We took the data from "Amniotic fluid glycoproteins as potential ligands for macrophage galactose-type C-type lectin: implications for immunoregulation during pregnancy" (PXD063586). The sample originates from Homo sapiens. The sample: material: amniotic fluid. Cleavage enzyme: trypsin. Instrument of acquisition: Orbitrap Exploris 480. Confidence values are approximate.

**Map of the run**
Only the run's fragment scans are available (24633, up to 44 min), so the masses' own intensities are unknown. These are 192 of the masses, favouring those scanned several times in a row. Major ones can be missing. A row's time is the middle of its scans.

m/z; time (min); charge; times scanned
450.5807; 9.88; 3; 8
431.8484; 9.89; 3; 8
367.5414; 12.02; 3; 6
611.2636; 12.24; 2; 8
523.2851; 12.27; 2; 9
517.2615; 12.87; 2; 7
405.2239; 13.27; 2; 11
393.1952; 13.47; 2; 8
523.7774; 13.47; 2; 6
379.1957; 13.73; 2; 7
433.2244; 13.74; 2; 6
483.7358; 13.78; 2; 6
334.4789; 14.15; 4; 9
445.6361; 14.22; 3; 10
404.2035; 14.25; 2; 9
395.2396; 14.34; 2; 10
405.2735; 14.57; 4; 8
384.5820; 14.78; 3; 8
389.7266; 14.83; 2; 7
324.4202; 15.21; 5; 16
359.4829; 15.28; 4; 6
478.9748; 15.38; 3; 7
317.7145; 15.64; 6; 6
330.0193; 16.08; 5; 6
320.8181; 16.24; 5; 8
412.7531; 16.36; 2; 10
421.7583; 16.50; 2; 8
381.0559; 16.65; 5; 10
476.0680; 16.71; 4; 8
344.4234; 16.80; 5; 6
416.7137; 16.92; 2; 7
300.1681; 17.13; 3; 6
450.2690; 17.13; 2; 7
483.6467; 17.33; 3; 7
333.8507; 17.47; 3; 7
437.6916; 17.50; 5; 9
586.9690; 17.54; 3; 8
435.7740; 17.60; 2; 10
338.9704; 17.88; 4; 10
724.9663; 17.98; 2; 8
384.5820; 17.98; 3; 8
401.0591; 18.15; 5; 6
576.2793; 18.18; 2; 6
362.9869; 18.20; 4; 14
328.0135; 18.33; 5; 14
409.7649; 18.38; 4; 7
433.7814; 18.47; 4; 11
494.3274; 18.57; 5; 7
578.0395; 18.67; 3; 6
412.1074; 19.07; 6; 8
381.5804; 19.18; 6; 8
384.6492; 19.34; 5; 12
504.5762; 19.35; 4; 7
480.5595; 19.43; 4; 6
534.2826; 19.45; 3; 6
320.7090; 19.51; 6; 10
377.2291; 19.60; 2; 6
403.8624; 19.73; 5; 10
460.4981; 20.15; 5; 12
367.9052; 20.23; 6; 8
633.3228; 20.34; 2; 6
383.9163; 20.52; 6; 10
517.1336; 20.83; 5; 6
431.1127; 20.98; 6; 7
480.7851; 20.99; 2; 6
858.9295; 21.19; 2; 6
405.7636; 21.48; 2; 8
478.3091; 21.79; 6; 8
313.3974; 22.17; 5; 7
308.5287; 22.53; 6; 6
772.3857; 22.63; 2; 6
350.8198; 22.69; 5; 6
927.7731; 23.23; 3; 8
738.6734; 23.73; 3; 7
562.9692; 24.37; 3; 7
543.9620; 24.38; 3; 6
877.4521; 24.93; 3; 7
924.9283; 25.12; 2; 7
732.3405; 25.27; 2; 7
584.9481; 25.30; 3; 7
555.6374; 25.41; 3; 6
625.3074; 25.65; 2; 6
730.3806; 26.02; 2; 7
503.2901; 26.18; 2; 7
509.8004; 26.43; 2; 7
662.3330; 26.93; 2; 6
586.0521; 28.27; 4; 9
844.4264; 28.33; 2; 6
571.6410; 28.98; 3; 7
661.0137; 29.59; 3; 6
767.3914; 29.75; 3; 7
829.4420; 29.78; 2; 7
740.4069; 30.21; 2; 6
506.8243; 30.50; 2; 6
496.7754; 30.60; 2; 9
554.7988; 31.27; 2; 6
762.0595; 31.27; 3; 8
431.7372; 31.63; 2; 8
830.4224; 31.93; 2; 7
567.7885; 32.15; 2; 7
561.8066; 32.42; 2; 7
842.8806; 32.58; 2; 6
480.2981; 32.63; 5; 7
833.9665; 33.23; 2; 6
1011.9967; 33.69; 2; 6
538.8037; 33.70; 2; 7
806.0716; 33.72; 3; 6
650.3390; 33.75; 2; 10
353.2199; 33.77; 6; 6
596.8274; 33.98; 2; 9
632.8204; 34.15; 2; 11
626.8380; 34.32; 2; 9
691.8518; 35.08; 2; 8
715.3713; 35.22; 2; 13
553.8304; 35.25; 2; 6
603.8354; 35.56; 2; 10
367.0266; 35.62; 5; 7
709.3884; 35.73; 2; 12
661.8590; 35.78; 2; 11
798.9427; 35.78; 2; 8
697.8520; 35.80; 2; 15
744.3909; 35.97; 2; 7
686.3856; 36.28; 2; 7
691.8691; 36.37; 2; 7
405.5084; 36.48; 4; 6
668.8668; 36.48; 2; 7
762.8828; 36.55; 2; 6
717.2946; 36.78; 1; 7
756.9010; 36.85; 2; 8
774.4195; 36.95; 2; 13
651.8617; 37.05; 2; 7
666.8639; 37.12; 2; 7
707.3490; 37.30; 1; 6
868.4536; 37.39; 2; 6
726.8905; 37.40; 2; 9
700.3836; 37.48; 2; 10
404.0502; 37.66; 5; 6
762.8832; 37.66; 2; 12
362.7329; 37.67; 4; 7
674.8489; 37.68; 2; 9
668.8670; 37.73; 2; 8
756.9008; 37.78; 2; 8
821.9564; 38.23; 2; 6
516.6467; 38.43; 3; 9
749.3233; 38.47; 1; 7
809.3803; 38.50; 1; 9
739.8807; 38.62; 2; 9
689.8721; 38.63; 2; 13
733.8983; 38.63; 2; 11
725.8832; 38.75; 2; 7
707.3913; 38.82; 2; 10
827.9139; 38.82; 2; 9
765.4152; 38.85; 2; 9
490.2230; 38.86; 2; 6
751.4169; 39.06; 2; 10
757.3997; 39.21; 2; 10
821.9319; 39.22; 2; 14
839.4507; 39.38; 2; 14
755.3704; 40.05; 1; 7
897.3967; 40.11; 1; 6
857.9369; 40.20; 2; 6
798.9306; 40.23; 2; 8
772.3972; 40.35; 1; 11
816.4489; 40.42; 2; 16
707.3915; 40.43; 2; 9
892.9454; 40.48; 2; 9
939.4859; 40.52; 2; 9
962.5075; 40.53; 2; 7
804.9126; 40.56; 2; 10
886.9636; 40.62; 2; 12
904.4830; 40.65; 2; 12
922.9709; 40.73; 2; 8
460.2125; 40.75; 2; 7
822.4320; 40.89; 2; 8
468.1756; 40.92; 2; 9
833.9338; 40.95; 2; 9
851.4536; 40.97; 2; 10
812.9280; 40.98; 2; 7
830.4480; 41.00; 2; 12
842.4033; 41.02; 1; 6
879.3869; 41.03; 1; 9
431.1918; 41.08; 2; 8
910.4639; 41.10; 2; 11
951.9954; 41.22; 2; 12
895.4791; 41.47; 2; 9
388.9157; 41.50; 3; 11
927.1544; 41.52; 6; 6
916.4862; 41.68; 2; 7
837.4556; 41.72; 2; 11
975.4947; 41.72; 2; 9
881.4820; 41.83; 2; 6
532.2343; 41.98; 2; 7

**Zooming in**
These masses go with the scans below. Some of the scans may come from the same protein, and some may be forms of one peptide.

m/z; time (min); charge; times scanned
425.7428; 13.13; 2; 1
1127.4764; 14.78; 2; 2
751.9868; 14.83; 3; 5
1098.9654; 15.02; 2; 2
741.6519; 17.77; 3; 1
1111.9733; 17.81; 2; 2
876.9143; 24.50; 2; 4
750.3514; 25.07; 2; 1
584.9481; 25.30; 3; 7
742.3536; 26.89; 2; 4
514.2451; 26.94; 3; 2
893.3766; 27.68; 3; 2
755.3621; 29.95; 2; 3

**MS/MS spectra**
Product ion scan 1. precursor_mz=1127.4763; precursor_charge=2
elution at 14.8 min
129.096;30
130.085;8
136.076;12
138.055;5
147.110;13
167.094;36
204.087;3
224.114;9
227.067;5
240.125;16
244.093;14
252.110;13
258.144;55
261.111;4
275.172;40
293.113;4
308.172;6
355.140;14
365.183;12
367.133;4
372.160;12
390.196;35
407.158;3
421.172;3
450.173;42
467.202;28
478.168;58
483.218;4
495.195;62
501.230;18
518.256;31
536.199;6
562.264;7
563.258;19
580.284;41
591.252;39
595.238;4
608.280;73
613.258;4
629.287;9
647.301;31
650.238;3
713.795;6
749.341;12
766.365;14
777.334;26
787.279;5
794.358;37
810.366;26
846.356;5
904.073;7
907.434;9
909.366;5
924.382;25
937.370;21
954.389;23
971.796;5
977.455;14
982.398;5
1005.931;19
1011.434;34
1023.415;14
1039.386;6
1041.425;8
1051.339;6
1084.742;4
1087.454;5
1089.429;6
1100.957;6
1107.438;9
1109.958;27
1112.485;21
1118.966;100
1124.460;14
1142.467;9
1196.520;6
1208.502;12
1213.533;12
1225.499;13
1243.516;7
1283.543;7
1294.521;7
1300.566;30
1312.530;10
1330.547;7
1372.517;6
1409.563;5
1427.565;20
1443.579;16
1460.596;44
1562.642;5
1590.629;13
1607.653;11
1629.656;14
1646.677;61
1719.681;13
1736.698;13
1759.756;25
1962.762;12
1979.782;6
Candidate: QDGH(+57.02)LWC(+57.02)STTSNYEQDQK
Certainty: more likely than not, 75%
Labelled peaks: y1-NH3 at 130.085; imm. Y at 136.076; internal-GH(+57.02)-CO at 224.114; b2-NH3 at 227.067; b2 at 244.093; internal-GH(+57.02) at 252.110; y2-NH3 at 258.144; y2 at 275.172; internal-YE at 293.113; internal-H(+57.02)L at 308.172; internal-DGH(+57.02) at 367.133; y3 at 390.196; internal-NYE at 407.158; internal-YEQ at 421.172; a4 at 467.202; b4-NH3 at 478.168; b4 at 495.195; y4-NH3 at 501.230; y4 at 518.256; internal-YEQD at 536.199; a5 at 580.284; b5-NH3 at 591.252; b5 at 608.280; b10-H2O++ at 613.258; y5-H2O at 629.287; y5 at 647.301; b12-H2O++ at 713.795; a6 at 766.365; b6-NH3 at 777.334; b6 at 794.358; y6 at 810.366; b7-NH3 at 937.370; b7 at 954.389; y16++ at 1005.931; y8 at 1011.434; b8-H2O at 1023.415; b8 at 1041.425; y9 at 1112.485; p-NH3++ at 1118.966; b9-H2O at 1124.460; b9 at 1142.467; y10 at 1213.533; b10-H2O at 1225.499; b10 at 1243.516; y11-NH3 at 1283.543; y11 at 1300.566; b11-H2O at 1312.530; b11 at 1330.547; b12-NH3 at 1427.565; y12-NH3 at 1443.579; y12 at 1460.596; b13-NH3 at 1590.629; b13 at 1607.653; y13-NH3 at 1629.656; y13 at 1646.677; b14-NH3 at 1719.681; b14 at 1736.698; y14 at 1759.756; b16-NH3 at 1962.762; b16 at 1979.782

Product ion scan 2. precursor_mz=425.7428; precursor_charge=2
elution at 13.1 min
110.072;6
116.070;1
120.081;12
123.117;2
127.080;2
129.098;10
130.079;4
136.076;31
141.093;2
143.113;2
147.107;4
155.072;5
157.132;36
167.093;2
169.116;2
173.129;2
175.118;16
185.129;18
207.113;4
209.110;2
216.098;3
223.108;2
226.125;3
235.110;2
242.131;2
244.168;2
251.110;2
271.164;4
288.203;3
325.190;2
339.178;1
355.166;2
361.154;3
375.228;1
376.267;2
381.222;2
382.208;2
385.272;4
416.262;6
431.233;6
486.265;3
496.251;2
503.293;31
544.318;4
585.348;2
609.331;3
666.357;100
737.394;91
Candidate: IAYSQLR
Certainty: almost certain, 99%
Labelled peaks: imm. Y at 136.076; a2 at 157.132; y1 at 175.118; b2 at 185.129; internal-AY-CO at 207.113; internal-SQ at 216.098; internal-AY at 235.110; y2 at 288.203; y3 at 416.262; y4-NH3 at 486.265; y4 at 503.293; y5 at 666.357; y6 at 737.394

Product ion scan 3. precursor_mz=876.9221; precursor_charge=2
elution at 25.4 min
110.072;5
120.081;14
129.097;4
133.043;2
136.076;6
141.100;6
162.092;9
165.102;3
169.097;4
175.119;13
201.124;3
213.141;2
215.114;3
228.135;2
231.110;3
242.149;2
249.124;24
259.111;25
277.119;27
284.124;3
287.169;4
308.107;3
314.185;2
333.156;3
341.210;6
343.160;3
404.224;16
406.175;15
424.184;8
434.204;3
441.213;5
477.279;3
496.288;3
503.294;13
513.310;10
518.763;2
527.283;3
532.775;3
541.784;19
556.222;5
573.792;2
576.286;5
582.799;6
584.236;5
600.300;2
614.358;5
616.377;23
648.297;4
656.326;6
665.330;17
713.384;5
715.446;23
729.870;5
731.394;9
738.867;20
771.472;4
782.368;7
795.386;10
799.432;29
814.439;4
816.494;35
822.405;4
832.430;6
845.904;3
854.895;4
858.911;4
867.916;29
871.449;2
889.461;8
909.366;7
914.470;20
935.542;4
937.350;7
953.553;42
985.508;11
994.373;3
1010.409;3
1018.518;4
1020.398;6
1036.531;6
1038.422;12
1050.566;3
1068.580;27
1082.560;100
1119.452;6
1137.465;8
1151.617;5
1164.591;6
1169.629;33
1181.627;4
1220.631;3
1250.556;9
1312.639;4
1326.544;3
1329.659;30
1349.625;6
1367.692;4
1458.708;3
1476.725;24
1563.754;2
Candidate: (+26.02)-YSFC(+57.02)TDHTVLVQTR
Certainty: more likely than not, 65%
Labelled peaks: imm. H at 110.072; imm. F at 120.081; imm. C(cam) at 133.043; imm. Y at 136.076; a1 at 162.092; y1 at 175.119; internal-TV at 201.124; internal-VQ at 228.135; a2 at 249.124; b2-H2O at 259.111; b2 at 277.119; internal-FC(+57.02) at 308.107; y3 at 404.224; b3-H2O at 406.175; b3 at 424.184; y8++ at 477.279; y4 at 503.294; y5 at 616.377; y11-H2O++ at 656.326; y11++ at 665.330; y6 at 715.446; y12++ at 738.867; y7 at 816.494; p-H2O++ at 867.916; y8-H2O at 935.542; b7 at 937.350; y8 at 953.553; y9-H2O at 1050.566; y9 at 1068.580; b9-H2O at 1119.452; b9 at 1137.465; y10-H2O at 1151.617; y10 at 1169.629; b10 at 1250.556; y11-NH3 at 1312.639; y11 at 1329.659; b11 at 1349.625; y12-H2O at 1458.708; y12 at 1476.725; y13 at 1563.754

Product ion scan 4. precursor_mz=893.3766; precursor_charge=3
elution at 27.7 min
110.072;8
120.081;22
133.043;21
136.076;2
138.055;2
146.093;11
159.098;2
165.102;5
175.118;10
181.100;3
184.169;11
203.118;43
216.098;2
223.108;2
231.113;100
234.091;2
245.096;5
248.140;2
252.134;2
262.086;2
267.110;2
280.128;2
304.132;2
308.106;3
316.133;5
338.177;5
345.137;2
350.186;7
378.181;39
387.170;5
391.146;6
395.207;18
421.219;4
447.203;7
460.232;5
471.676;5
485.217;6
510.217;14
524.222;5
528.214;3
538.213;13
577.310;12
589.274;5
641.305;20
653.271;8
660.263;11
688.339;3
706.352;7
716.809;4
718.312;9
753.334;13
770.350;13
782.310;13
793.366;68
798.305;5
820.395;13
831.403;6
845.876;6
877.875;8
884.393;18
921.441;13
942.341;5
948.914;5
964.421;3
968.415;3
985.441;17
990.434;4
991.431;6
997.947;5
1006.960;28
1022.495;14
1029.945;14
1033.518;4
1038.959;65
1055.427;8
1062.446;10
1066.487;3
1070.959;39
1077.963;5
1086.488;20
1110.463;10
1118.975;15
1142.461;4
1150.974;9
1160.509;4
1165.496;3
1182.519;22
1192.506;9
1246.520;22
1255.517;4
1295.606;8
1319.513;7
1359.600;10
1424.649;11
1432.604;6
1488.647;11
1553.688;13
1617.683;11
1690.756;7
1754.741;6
Candidate: (+42.01)-FGFC(+57.02)PMAAHEEIC(+57.02)TTNEGVM(+15.99)YR
Certainty: more likely than not, 75%
Labelled peaks: imm. H at 110.072; imm. F at 120.081; imm. C(cam) at 133.043; imm. Y at 136.076; y1 at 175.118; internal-GVM(+15.99) at 304.132; y2 at 338.177; y3-CH4SO at 421.219; y3 at 485.217; y5-CH4SO at 577.310; y5 at 641.305; b11++ at 660.263; y6-CH4SO at 706.352; b12++ at 716.809; y6 at 770.350; y7-CH4SO at 820.395; y14-CH4SO++ at 845.876; y14++ at 877.875; y7 at 884.393; y8-CH4SO at 921.441; y16++ at 948.914; y8-NH3 at 968.415; y8 at 985.441; y9-CH4SO at 1022.495; y9 at 1086.488; y10-CH4SO at 1182.519; y10 at 1246.520; y11-CH4SO at 1295.606; b11 at 1319.513; y11 at 1359.600; y12-CH4SO at 1424.649; b12 at 1432.604; y12 at 1488.647; y13-CH4SO at 1553.688; y13 at 1617.683; y14-CH4SO at 1690.756; y14 at 1754.741

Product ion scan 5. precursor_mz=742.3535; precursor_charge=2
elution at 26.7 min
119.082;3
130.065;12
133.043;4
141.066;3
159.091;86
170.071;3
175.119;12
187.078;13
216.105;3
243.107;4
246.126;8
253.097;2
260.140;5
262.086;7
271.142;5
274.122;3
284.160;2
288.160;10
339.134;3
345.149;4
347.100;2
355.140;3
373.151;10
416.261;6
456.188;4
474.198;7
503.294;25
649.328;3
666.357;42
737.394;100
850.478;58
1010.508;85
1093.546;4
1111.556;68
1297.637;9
Relative to scan 2, the neutral mass is about 633.22 Da heavier. Shared peaks include that scan's y1, y3, y4, y5 and y6.
Candidate: GEWTC(+57.02)IAYSQLR
Certainty: almost certain, 99%
Labelled peaks: imm. C(cam) at 133.043; imm. W at 159.091; y1 at 175.119; internal-C(+57.02)I-CO at 246.126; internal-TC(+57.02) at 262.086; internal-C(+57.02)I at 274.122; b3-H2O at 355.140; b3 at 373.151; y3 at 416.261; b4-H2O at 456.188; b4 at 474.198; y4 at 503.294; y5 at 666.357; y6 at 737.394; y7 at 850.478; y8 at 1010.508; y9-H2O at 1093.546; y9 at 1111.556; y10 at 1297.637

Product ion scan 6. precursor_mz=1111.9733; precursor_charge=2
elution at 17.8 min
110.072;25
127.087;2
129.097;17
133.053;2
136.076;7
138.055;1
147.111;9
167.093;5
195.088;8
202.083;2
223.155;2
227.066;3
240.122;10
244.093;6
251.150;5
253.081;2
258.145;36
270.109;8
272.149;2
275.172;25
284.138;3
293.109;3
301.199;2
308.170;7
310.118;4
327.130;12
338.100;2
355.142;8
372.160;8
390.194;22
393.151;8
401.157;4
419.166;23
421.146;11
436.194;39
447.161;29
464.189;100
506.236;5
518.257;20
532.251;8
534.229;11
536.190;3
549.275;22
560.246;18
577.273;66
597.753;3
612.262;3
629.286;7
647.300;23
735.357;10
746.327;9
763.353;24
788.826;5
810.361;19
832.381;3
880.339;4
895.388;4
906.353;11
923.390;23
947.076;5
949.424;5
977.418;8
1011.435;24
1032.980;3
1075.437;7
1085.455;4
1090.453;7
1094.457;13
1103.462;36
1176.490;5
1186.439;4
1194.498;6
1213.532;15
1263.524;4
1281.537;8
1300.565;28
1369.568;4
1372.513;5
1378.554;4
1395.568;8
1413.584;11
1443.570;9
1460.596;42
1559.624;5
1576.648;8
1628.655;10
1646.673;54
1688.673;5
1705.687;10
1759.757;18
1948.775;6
Candidate: (+26.02)-QDGHLWC(+57.02)STTSNYEQDQK
Certainty: more likely than not, 65%
Labelled peaks: imm. H at 110.072; a1 at 127.087; imm. Y at 136.076; y1 at 147.111; internal-GH-CO at 167.093; internal-GH at 195.088; internal-SN at 202.083; internal-HL-CO at 223.155; internal-QD at 244.093; internal-HL at 251.150; b2-NH3 at 253.081; y2-NH3 at 258.145; b2 at 270.109; y2 at 275.172; internal-GHL at 308.170; b3 at 327.130; y3 at 390.194; a4 at 436.194; b4-NH3 at 447.161; b4 at 464.189; y4 at 518.257; a5 at 549.275; b5-NH3 at 560.246; b5 at 577.273; b10-H2O++ at 597.753; y5-H2O at 629.286; y5 at 647.300; a6 at 735.357; b6-NH3 at 746.327; b6 at 763.353; b13++ at 788.826; y6 at 810.361; a7 at 895.388; b7-NH3 at 906.353; b7 at 923.390; y16++ at 977.418; y8 at 1011.435; p-NH3++ at 1103.462; b10-H2O at 1194.498; y10 at 1213.532; b11-H2O at 1281.537; y11 at 1300.565; b12-H2O at 1395.568; b12 at 1413.584; y12-NH3 at 1443.570; y12 at 1460.596; b13-NH3 at 1559.624; b13 at 1576.648; y13-H2O at 1628.655; y13 at 1646.673; b14-NH3 at 1688.673; b14 at 1705.687; y14 at 1759.757; b16 at 1948.775

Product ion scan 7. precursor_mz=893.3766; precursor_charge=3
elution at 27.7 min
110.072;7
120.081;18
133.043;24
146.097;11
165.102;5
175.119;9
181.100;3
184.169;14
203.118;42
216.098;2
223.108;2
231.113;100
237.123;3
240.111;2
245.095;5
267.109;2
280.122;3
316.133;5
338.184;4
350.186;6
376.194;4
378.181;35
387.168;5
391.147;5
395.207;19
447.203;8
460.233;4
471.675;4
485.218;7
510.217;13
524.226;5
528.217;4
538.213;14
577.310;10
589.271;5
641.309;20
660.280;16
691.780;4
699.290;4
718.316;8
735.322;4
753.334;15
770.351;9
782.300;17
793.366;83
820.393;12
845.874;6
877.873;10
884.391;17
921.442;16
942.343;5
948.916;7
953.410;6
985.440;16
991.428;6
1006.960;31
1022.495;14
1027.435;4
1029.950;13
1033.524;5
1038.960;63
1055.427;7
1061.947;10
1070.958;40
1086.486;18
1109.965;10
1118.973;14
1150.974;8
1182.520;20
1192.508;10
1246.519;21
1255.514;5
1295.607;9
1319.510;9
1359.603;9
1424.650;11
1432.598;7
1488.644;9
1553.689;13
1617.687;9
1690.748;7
Candidate: (+42.01)-FGFC(+57.02)PMAAHEEIC(+57.02)TTNEGVM(+15.99)YR
Certainty: more likely than not, 80%
Labelled peaks: imm. H at 110.072; imm. F at 120.081; imm. C(cam) at 133.043; y1 at 175.119; y2 at 338.184; y3 at 485.218; y5-CH4SO at 577.310; y5 at 641.309; y6 at 770.351; b6 at 782.300; y7-CH4SO at 820.393; y14-CH4SO++ at 845.874; y14++ at 877.873; y7 at 884.391; y8-CH4SO at 921.442; y16++ at 948.916; y8 at 985.440; y9-CH4SO at 1022.495; y9 at 1086.486; y10-CH4SO at 1182.520; y10 at 1246.519; y11-CH4SO at 1295.607; b11 at 1319.510; y11 at 1359.603; y12-CH4SO at 1424.650; b12 at 1432.598; y12 at 1488.644; y13-CH4SO at 1553.689; y13 at 1617.687; y14-CH4SO at 1690.748

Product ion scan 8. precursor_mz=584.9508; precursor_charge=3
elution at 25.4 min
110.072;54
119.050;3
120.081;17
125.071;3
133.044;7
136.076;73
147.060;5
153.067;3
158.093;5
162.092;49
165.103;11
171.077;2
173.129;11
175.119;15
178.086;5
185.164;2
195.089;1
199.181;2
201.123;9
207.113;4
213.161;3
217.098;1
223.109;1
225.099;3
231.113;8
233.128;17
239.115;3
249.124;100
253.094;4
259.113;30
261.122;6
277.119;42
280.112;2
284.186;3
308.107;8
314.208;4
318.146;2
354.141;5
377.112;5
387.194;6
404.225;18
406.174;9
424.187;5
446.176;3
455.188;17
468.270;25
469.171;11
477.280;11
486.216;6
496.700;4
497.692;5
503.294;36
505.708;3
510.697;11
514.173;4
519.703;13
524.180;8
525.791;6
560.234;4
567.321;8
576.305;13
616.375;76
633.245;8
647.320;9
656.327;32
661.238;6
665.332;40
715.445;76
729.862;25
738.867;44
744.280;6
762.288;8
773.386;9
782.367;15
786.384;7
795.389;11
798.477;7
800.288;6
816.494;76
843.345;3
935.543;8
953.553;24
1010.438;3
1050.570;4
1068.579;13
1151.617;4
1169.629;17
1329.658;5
Candidate: (+26.02)-YSFC(+57.02)TDHTVLVQTR
Certainty: more likely than not, 65%
Labelled peaks: imm. H at 110.072; imm. F at 120.081; imm. C(cam) at 133.044; imm. Y at 136.076; y1-NH3 at 158.093; a1 at 162.092; internal-TV-CO at 173.129; y1 at 175.119; internal-VL-CO at 185.164; internal-TV at 201.123; internal-VL at 213.161; internal-DH-CO at 225.099; internal-HT at 239.115; a2 at 249.124; internal-DH at 253.094; b2 at 277.119; internal-FC(+57.02)-CO at 280.112; internal-FC(+57.02) at 308.107; internal-TVL at 314.208; internal-TDH at 354.141; internal-C(+57.02)TD at 377.112; y3 at 404.225; b3-H2O at 406.174; b3 at 424.187; internal-TDHT at 455.188; y8-H2O++ at 468.270; y8++ at 477.280; y4 at 503.294; b8-H2O++ at 510.697; internal-C(+57.02)TDH at 514.173; b8++ at 519.703; internal-FC(+57.02)TD at 524.180; y9-H2O++ at 525.791; b9-H2O++ at 560.234; y5 at 616.375; y11-H2O++ at 656.327; y11++ at 665.332; y6 at 715.445; y12-H2O++ at 729.862; y12++ at 738.867; y7-H2O at 798.477; b6 at 800.288; y7 at 816.494; y8-H2O at 935.543; y8 at 953.553; y9-H2O at 1050.570; y9 at 1068.579; y10-H2O at 1151.617; y10 at 1169.629; y11 at 1329.658

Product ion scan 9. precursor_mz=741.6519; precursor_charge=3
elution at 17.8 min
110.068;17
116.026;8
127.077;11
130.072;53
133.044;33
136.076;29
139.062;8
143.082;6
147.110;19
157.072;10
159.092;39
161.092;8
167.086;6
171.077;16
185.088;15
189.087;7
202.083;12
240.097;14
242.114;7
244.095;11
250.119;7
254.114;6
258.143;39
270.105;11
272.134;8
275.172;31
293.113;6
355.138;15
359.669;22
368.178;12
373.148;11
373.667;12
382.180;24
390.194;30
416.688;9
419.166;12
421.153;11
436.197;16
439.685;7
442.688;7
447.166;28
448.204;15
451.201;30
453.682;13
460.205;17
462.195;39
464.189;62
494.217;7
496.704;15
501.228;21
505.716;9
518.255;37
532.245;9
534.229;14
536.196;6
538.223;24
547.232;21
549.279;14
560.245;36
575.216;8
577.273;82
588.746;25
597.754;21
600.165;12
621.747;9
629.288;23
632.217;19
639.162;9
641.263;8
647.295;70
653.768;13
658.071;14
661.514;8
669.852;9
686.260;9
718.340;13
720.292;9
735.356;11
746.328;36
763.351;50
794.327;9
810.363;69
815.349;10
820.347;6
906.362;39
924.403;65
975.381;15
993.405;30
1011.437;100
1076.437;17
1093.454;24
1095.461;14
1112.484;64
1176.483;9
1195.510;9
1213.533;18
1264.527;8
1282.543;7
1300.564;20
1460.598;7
Candidate: (+26.02)-QDGHLWC(+57.02)STTSNYEQDQK
Certainty: about even, 60%
Labelled peaks: imm. C(cam) at 133.044; imm. Y at 136.076; y1 at 147.110; imm. W at 159.092; internal-ST-CO at 161.092; internal-ST-H2O at 171.077; internal-ST at 189.087; internal-SN at 202.083; a2 at 242.114; internal-QD at 244.095; y2-NH3 at 258.143; b2 at 270.105; y2 at 275.172; internal-YE at 293.113; b6-NH3++ at 373.667; b6++ at 382.180; y3 at 390.194; a4 at 436.197; b4-NH3 at 447.166; b7-NH3++ at 453.682; b7++ at 462.195; b4 at 464.189; b8-H2O++ at 496.704; y4-NH3 at 501.228; b8++ at 505.716; y4 at 518.255; internal-YEQD at 536.196; b9-H2O++ at 547.232; a5 at 549.279; b5-NH3 at 560.245; b5 at 577.273; b10-H2O++ at 597.754; y5-H2O at 629.288; b11-H2O++ at 641.263; y5 at 647.295; a6 at 735.356; b6-NH3 at 746.328; b6 at 763.351; y6 at 810.363; b7-NH3 at 906.362; y7 at 924.403; y8 at 1011.437; b9-H2O at 1093.454; y9-NH3 at 1095.461; y9 at 1112.484; y10 at 1213.533; y11-H2O at 1282.543; y11 at 1300.564; y12 at 1460.598

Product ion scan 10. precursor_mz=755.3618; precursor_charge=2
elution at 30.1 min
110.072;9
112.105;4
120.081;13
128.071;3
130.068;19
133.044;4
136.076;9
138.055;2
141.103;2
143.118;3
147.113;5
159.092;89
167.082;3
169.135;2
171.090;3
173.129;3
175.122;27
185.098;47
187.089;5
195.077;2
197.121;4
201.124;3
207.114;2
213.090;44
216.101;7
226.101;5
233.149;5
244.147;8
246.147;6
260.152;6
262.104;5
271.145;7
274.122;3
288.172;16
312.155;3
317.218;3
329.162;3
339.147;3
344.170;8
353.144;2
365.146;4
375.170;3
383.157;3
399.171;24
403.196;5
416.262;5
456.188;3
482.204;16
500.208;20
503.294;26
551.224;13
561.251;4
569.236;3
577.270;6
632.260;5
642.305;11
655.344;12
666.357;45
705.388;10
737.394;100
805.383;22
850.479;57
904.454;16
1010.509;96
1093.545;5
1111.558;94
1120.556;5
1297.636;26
Compared with scan 5, this peptide measures about 26.02 Da heavier. Shared peaks include that scan's y3, y4, y5, y6, y7, y8, y9 and y10.
Candidate: (+26.02)-GEWTC(+57.02)IAYSQLR
Certainty: highly likely, 85%
Labelled peaks: imm. C(cam) at 133.044; imm. Y at 136.076; imm. W at 159.092; y1 at 175.122; b2-H2O at 195.077; internal-C(+57.02)I at 274.122; internal-TC(+57.02)I at 375.170; y3 at 416.262; b4-H2O at 482.204; y4 at 503.294; internal-WTC(+57.02)I at 561.251; y5 at 666.357; y6 at 737.394; y7 at 850.479; y8 at 1010.509; y9-H2O at 1093.545; y9 at 1111.558; y10 at 1297.636

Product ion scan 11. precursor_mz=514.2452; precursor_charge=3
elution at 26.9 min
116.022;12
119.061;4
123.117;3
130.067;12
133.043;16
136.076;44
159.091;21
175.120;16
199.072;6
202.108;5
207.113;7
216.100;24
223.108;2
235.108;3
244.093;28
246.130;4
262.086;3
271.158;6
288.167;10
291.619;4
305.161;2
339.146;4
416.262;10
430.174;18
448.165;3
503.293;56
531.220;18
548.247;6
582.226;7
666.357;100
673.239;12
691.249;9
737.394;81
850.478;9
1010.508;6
Relative to scan 5, this peptide measures about 57.02 Da heavier. Shared peaks include scan 5's y1, y3, y4, y5, y6, y7 and y8. Shifted by that mass: scan 5's b3 to 430.174, b4 to 531.220.
Candidate: (+57.02)-GEWTC(+57.02)IAYSQLR
Certainty: more likely than not, 65%
Also possible: GE(+57.02)WTC(+57.02)IAYSQLR, less likely, 10%
Positional isomers that this scan does not fully resolve.
Labelled peaks, taking the likeliest candidate: imm. C(cam) at 133.043; imm. Y at 136.076; imm. W at 159.091; y1 at 175.120; internal-AY-CO at 207.113; a2 at 216.100; internal-AY at 235.108; b2 at 244.093; internal-TC(+57.02) at 262.086; y3 at 416.262; b3 at 430.174; internal-WTC(+57.02) at 448.165; y4 at 503.293; b4 at 531.220; y5 at 666.357; b5-H2O at 673.239; b5 at 691.249; y6 at 737.394; y7 at 850.478; y8 at 1010.508

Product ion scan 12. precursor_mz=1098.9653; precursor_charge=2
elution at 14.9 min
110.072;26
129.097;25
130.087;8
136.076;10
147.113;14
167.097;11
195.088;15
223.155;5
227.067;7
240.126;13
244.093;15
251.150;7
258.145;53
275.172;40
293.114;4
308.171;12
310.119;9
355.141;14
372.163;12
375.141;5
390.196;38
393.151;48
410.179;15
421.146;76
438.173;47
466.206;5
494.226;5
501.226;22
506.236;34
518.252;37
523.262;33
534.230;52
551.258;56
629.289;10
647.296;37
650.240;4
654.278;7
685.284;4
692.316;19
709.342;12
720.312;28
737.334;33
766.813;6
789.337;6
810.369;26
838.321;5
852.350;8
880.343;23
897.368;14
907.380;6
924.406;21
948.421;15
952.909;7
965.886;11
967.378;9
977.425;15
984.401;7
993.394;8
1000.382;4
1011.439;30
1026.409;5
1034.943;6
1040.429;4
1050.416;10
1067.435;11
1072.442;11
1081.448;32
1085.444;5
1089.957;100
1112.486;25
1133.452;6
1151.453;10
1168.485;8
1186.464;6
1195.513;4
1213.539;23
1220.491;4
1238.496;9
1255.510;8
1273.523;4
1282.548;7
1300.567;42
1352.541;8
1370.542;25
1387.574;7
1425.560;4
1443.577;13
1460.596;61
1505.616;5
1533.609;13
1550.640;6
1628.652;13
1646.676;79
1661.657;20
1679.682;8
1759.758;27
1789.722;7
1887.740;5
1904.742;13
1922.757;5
Candidate: QDGHLWC(+57.02)STTSNYEQDQK
Certainty: almost certain, 99%
Labelled peaks: imm. H at 110.072; y1-NH3 at 130.087; imm. Y at 136.076; y1 at 147.113; internal-GH at 195.088; internal-HL-CO at 223.155; b2-NH3 at 227.067; b2 at 244.093; internal-HL at 251.150; y2-NH3 at 258.145; y2 at 275.172; internal-YE at 293.114; internal-GHL at 308.171; y3 at 390.196; a4 at 410.179; b4-NH3 at 421.146; b4 at 438.173; y4-NH3 at 501.226; y4 at 518.252; a5 at 523.262; b5-NH3 at 534.230; b5 at 551.258; y5-H2O at 629.289; y5 at 647.296; b12-H2O++ at 685.284; a6 at 709.342; b6-NH3 at 720.312; b6 at 737.334; b13-H2O++ at 766.813; y6 at 810.369; b7-NH3 at 880.343; b7 at 897.368; y7-NH3 at 907.380; y7 at 924.406; b8-NH3 at 967.378; y16++ at 977.425; b8 at 984.401; y8 at 1011.439; y17++ at 1034.943; b9-H2O at 1067.435; b9 at 1085.444; p-H2O++ at 1089.957; y9 at 1112.486; b10-H2O at 1168.485; y10-H2O at 1195.513; y10 at 1213.539; b11-H2O at 1255.510; b11 at 1273.523; y11-H2O at 1282.548; y11 at 1300.567; b12-NH3 at 1370.542; b12 at 1387.574; y12-NH3 at 1443.577; y12 at 1460.596; b13-NH3 at 1533.609; b13 at 1550.640; y13-H2O at 1628.652; y13 at 1646.676; b14-H2O at 1661.657; b14 at 1679.682; y14 at 1759.758; b15-H2O at 1789.722; b16-H2O at 1904.742; b16 at 1922.757

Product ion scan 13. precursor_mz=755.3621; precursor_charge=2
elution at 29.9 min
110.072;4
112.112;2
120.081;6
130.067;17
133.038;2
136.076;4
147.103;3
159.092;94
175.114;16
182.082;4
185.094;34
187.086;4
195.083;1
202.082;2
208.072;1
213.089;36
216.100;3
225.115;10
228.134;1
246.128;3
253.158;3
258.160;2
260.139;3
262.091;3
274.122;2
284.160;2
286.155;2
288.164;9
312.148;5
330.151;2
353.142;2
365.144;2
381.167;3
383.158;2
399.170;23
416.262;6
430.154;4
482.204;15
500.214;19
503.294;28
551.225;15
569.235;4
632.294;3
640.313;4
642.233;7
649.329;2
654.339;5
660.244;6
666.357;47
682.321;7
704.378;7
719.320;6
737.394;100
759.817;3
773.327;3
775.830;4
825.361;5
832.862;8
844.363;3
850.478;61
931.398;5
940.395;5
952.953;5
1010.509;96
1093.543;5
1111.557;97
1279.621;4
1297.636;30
The same precursor as scan 10 and at about the same time. Shared peaks include that scan's y3, y4, y5, y6, y7, y8, y9 and y10.
Candidate: (+26.02)-GEWTC(+57.02)IAYSQLR
Certainty: highly likely, 85%
Labelled peaks: imm. Y at 136.076; imm. W at 159.092; a2 at 185.094; b2 at 213.089; internal-SQ at 216.100; internal-C(+57.02)I-CO at 246.128; internal-C(+57.02)I at 274.122; b3 at 399.170; y3 at 416.262; b4-H2O at 482.204; b4 at 500.214; y4 at 503.294; y10-H2O++ at 640.313; b5-H2O at 642.233; b5 at 660.244; y5 at 666.357; y6 at 737.394; b6 at 773.327; b7 at 844.363; y7 at 850.478; y8 at 1010.509; y9-H2O at 1093.543; y9 at 1111.557; y10-H2O at 1279.621; y10 at 1297.636

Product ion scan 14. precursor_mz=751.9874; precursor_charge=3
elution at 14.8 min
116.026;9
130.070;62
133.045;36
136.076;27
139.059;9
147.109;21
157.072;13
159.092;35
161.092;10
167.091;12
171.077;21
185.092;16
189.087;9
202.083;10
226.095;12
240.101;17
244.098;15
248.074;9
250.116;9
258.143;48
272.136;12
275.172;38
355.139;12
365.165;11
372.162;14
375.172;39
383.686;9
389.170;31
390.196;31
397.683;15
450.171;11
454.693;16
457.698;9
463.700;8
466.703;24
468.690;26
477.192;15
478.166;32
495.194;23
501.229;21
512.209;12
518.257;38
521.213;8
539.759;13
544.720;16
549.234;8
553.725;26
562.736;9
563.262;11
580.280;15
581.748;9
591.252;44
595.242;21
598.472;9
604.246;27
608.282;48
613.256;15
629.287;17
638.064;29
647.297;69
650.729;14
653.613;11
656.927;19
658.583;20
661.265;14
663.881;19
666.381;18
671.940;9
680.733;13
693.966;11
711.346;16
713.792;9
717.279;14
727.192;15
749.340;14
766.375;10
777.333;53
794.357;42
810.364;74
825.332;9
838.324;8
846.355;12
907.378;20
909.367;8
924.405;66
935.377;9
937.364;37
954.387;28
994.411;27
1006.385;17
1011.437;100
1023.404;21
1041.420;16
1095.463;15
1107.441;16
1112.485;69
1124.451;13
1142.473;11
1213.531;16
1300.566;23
Candidate: QDGH(+57.02)LWC(+57.02)STTSNYEQDQK
Certainty: about even, 50%
Also possible: (+57.02)-QDGHLWC(+57.02)STTSNYEQDQK, less likely, 15%; QD(+57.02)GHLWC(+57.02)STTSNYEQDQK, less likely, 5%
Positional isomers that this scan does not fully resolve.
Labelled peaks, taking the likeliest candidate: imm. Y at 136.076; imm. W at 159.092; internal-ST-CO at 161.092; internal-ST-H2O at 171.077; internal-ST at 189.087; internal-SN at 202.083; y2-NH3 at 258.143; y2 at 275.172; b6-NH3++ at 389.170; y3 at 390.196; b6++ at 397.683; b7-H2O++ at 468.690; b4-NH3 at 478.166; b4 at 495.194; y4-NH3 at 501.229; b8-H2O++ at 512.209; y4 at 518.257; b8++ at 521.213; b9-H2O++ at 562.736; a5 at 580.280; b5-NH3 at 591.252; b5 at 608.282; b10-H2O++ at 613.256; y5-H2O at 629.287; y5 at 647.297; b12-H2O++ at 713.792; b6-NH3 at 777.333; b6 at 794.357; y6 at 810.364; y7-NH3 at 907.378; y7 at 924.405; b7-NH3 at 937.364; b7 at 954.387; y8-NH3 at 994.411; y8 at 1011.437; b8-H2O at 1023.404; b8 at 1041.420; y9-NH3 at 1095.463; y9 at 1112.485; b9-H2O at 1124.451; b9 at 1142.473; y10 at 1213.531; y11 at 1300.566

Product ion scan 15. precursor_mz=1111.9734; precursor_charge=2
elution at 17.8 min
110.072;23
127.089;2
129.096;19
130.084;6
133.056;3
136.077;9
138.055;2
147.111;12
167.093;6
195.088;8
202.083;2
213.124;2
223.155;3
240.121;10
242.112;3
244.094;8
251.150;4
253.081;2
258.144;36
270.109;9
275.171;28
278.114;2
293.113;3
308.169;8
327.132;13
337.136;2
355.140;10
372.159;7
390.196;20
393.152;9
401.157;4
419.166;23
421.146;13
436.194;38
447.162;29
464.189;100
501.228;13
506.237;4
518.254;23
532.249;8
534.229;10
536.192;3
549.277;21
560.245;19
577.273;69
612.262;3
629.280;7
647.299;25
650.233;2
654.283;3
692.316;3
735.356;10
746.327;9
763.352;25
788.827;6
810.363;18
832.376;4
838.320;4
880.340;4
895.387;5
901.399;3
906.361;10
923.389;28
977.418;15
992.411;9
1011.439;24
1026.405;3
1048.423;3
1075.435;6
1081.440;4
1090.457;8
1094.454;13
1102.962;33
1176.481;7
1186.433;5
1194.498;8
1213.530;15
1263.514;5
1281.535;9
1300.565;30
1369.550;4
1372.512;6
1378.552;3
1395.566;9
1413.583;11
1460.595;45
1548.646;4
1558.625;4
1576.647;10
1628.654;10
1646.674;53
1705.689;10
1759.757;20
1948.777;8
Compared with scan 12, the neutral mass is about 26.02 Da heavier. Recurring here: that scan's y6, y8, y10, y11, y12, y13, y14 and y16++. Moved by the same mass: scan 12's b2 to 270.109, b4 to 464.189, b5 to 577.273, b6 to 763.352, b7 to 923.389.
Candidate: (+26.02)-QDGHLWC(+57.02)STTSNYEQDQK
Certainty: more likely than not, 75%
Labelled peaks: imm. H at 110.072; a1 at 127.089; imm. Y at 136.077; y1 at 147.111; internal-GH-CO at 167.093; internal-GH at 195.088; internal-SN at 202.083; internal-HL-CO at 223.155; a2 at 242.112; internal-QD at 244.094; internal-HL at 251.150; b2-NH3 at 253.081; y2-NH3 at 258.144; b2 at 270.109; y2 at 275.171; internal-NY at 278.114; internal-YE at 293.113; b3 at 327.132; y3 at 390.196; a4 at 436.194; b4-NH3 at 447.162; b4 at 464.189; y4-NH3 at 501.228; y4 at 518.254; a5 at 549.277; b5-NH3 at 560.245; b5 at 577.273; y5 at 647.299; a6 at 735.356; b6-NH3 at 746.327; b6 at 763.352; b13++ at 788.827; y6 at 810.363; a7 at 895.387; b7-NH3 at 906.361; b7 at 923.389; y16++ at 977.418; b8-H2O at 992.411; y8 at 1011.439; p-H2O++ at 1102.962; b10-H2O at 1194.498; y10 at 1213.530; b11-H2O at 1281.535; y11 at 1300.565; b12-H2O at 1395.566; b12 at 1413.583; y12 at 1460.595; a13 at 1548.646; b13-H2O at 1558.625; b13 at 1576.647; y13-H2O at 1628.654; y13 at 1646.674; b14 at 1705.689; y14 at 1759.757; b16 at 1948.777

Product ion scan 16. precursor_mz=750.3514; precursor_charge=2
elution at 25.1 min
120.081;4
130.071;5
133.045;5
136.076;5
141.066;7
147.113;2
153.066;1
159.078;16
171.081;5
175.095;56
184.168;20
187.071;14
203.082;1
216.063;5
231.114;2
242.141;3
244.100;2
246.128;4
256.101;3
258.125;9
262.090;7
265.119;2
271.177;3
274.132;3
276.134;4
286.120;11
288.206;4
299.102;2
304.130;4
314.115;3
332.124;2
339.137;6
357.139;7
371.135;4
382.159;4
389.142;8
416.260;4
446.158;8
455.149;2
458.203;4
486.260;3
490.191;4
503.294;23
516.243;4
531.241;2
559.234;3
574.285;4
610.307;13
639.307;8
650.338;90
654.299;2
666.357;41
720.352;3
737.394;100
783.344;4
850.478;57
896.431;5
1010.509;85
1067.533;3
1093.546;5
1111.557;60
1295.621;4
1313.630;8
Relative to scan 5, the neutral mass is about 16.00 Da heavier. Shared peaks include scan 5's y3, y4, y5, y6, y7, y8 and y9. Moved by the same mass: scan 5's b3 to 389.142, b4 to 490.191, y10 to 1313.630.
Candidate: GEW(+15.99)TC(+57.02)IAYSQLR
Certainty: highly likely, 90%
Labelled peaks: imm. C(cam) at 133.045; imm. Y at 136.076; a2 at 159.078; b2 at 187.071; y2-NH3 at 271.177; internal-W(+15.99)T-CO at 276.134; internal-W(+15.99)T-H2O at 286.120; y2 at 288.206; internal-W(+15.99)T at 304.130; internal-EW(+15.99)-H2O at 314.115; internal-EW(+15.99) at 332.124; b3-H2O at 371.135; b3 at 389.142; y3 at 416.260; b4 at 490.191; y4 at 503.294; y5 at 666.357; y6 at 737.394; y7 at 850.478; y8 at 1010.509; y9-H2O at 1093.546; y9 at 1111.557; y10-H2O at 1295.621; y10 at 1313.630

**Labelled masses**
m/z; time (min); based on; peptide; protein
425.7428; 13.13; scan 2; IAYSQLR; FN1
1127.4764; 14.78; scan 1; QDGH(+57.02)LWC(+57.02)STTSNYEQDQK (uncertain); FN1, if the peptide is right
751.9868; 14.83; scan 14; QDGH(+57.02)LWC(+57.02)STTSNYEQDQK (only a guess); FN1, if the peptide is right
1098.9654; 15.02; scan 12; QDGHLWC(+57.02)STTSNYEQDQK; FN1
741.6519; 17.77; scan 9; (+26.02)-QDGHLWC(+57.02)STTSNYEQDQK (uncertain); FN1, if the peptide is right
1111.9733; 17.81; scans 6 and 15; (+26.02)-QDGHLWC(+57.02)STTSNYEQDQK (uncertain); FN1, if the peptide is right
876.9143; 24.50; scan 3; (+26.02)-YSFC(+57.02)TDHTVLVQTR (uncertain); FN1, if the peptide is right
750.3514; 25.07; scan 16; GEW(+15.99)TC(+57.02)IAYSQLR; FN1
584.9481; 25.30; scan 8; (+26.02)-YSFC(+57.02)TDHTVLVQTR (uncertain); FN1, if the peptide is right
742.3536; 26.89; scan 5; GEWTC(+57.02)IAYSQLR; FN1
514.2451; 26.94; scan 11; (+57.02)-GEWTC(+57.02)IAYSQLR (uncertain); FN1, if the peptide is right
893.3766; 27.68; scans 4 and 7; (+42.01)-FGFC(+57.02)PMAAHEEIC(+57.02)TTNEGVM(+15.99)YR (uncertain); FN1, if the peptide is right
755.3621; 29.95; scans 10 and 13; (+26.02)-GEWTC(+57.02)IAYSQLR; FN1

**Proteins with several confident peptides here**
- Scans 2, 5, 10, 12, 13 and 16: 3 peptides of Fibronectin (FN1, P02751). These scans cover residues 380-397 and 504-515 of its 2477 residues. Scans 1, 3, 4, 6, 7, 8, 9, 11, 14 and 15 may belong here too.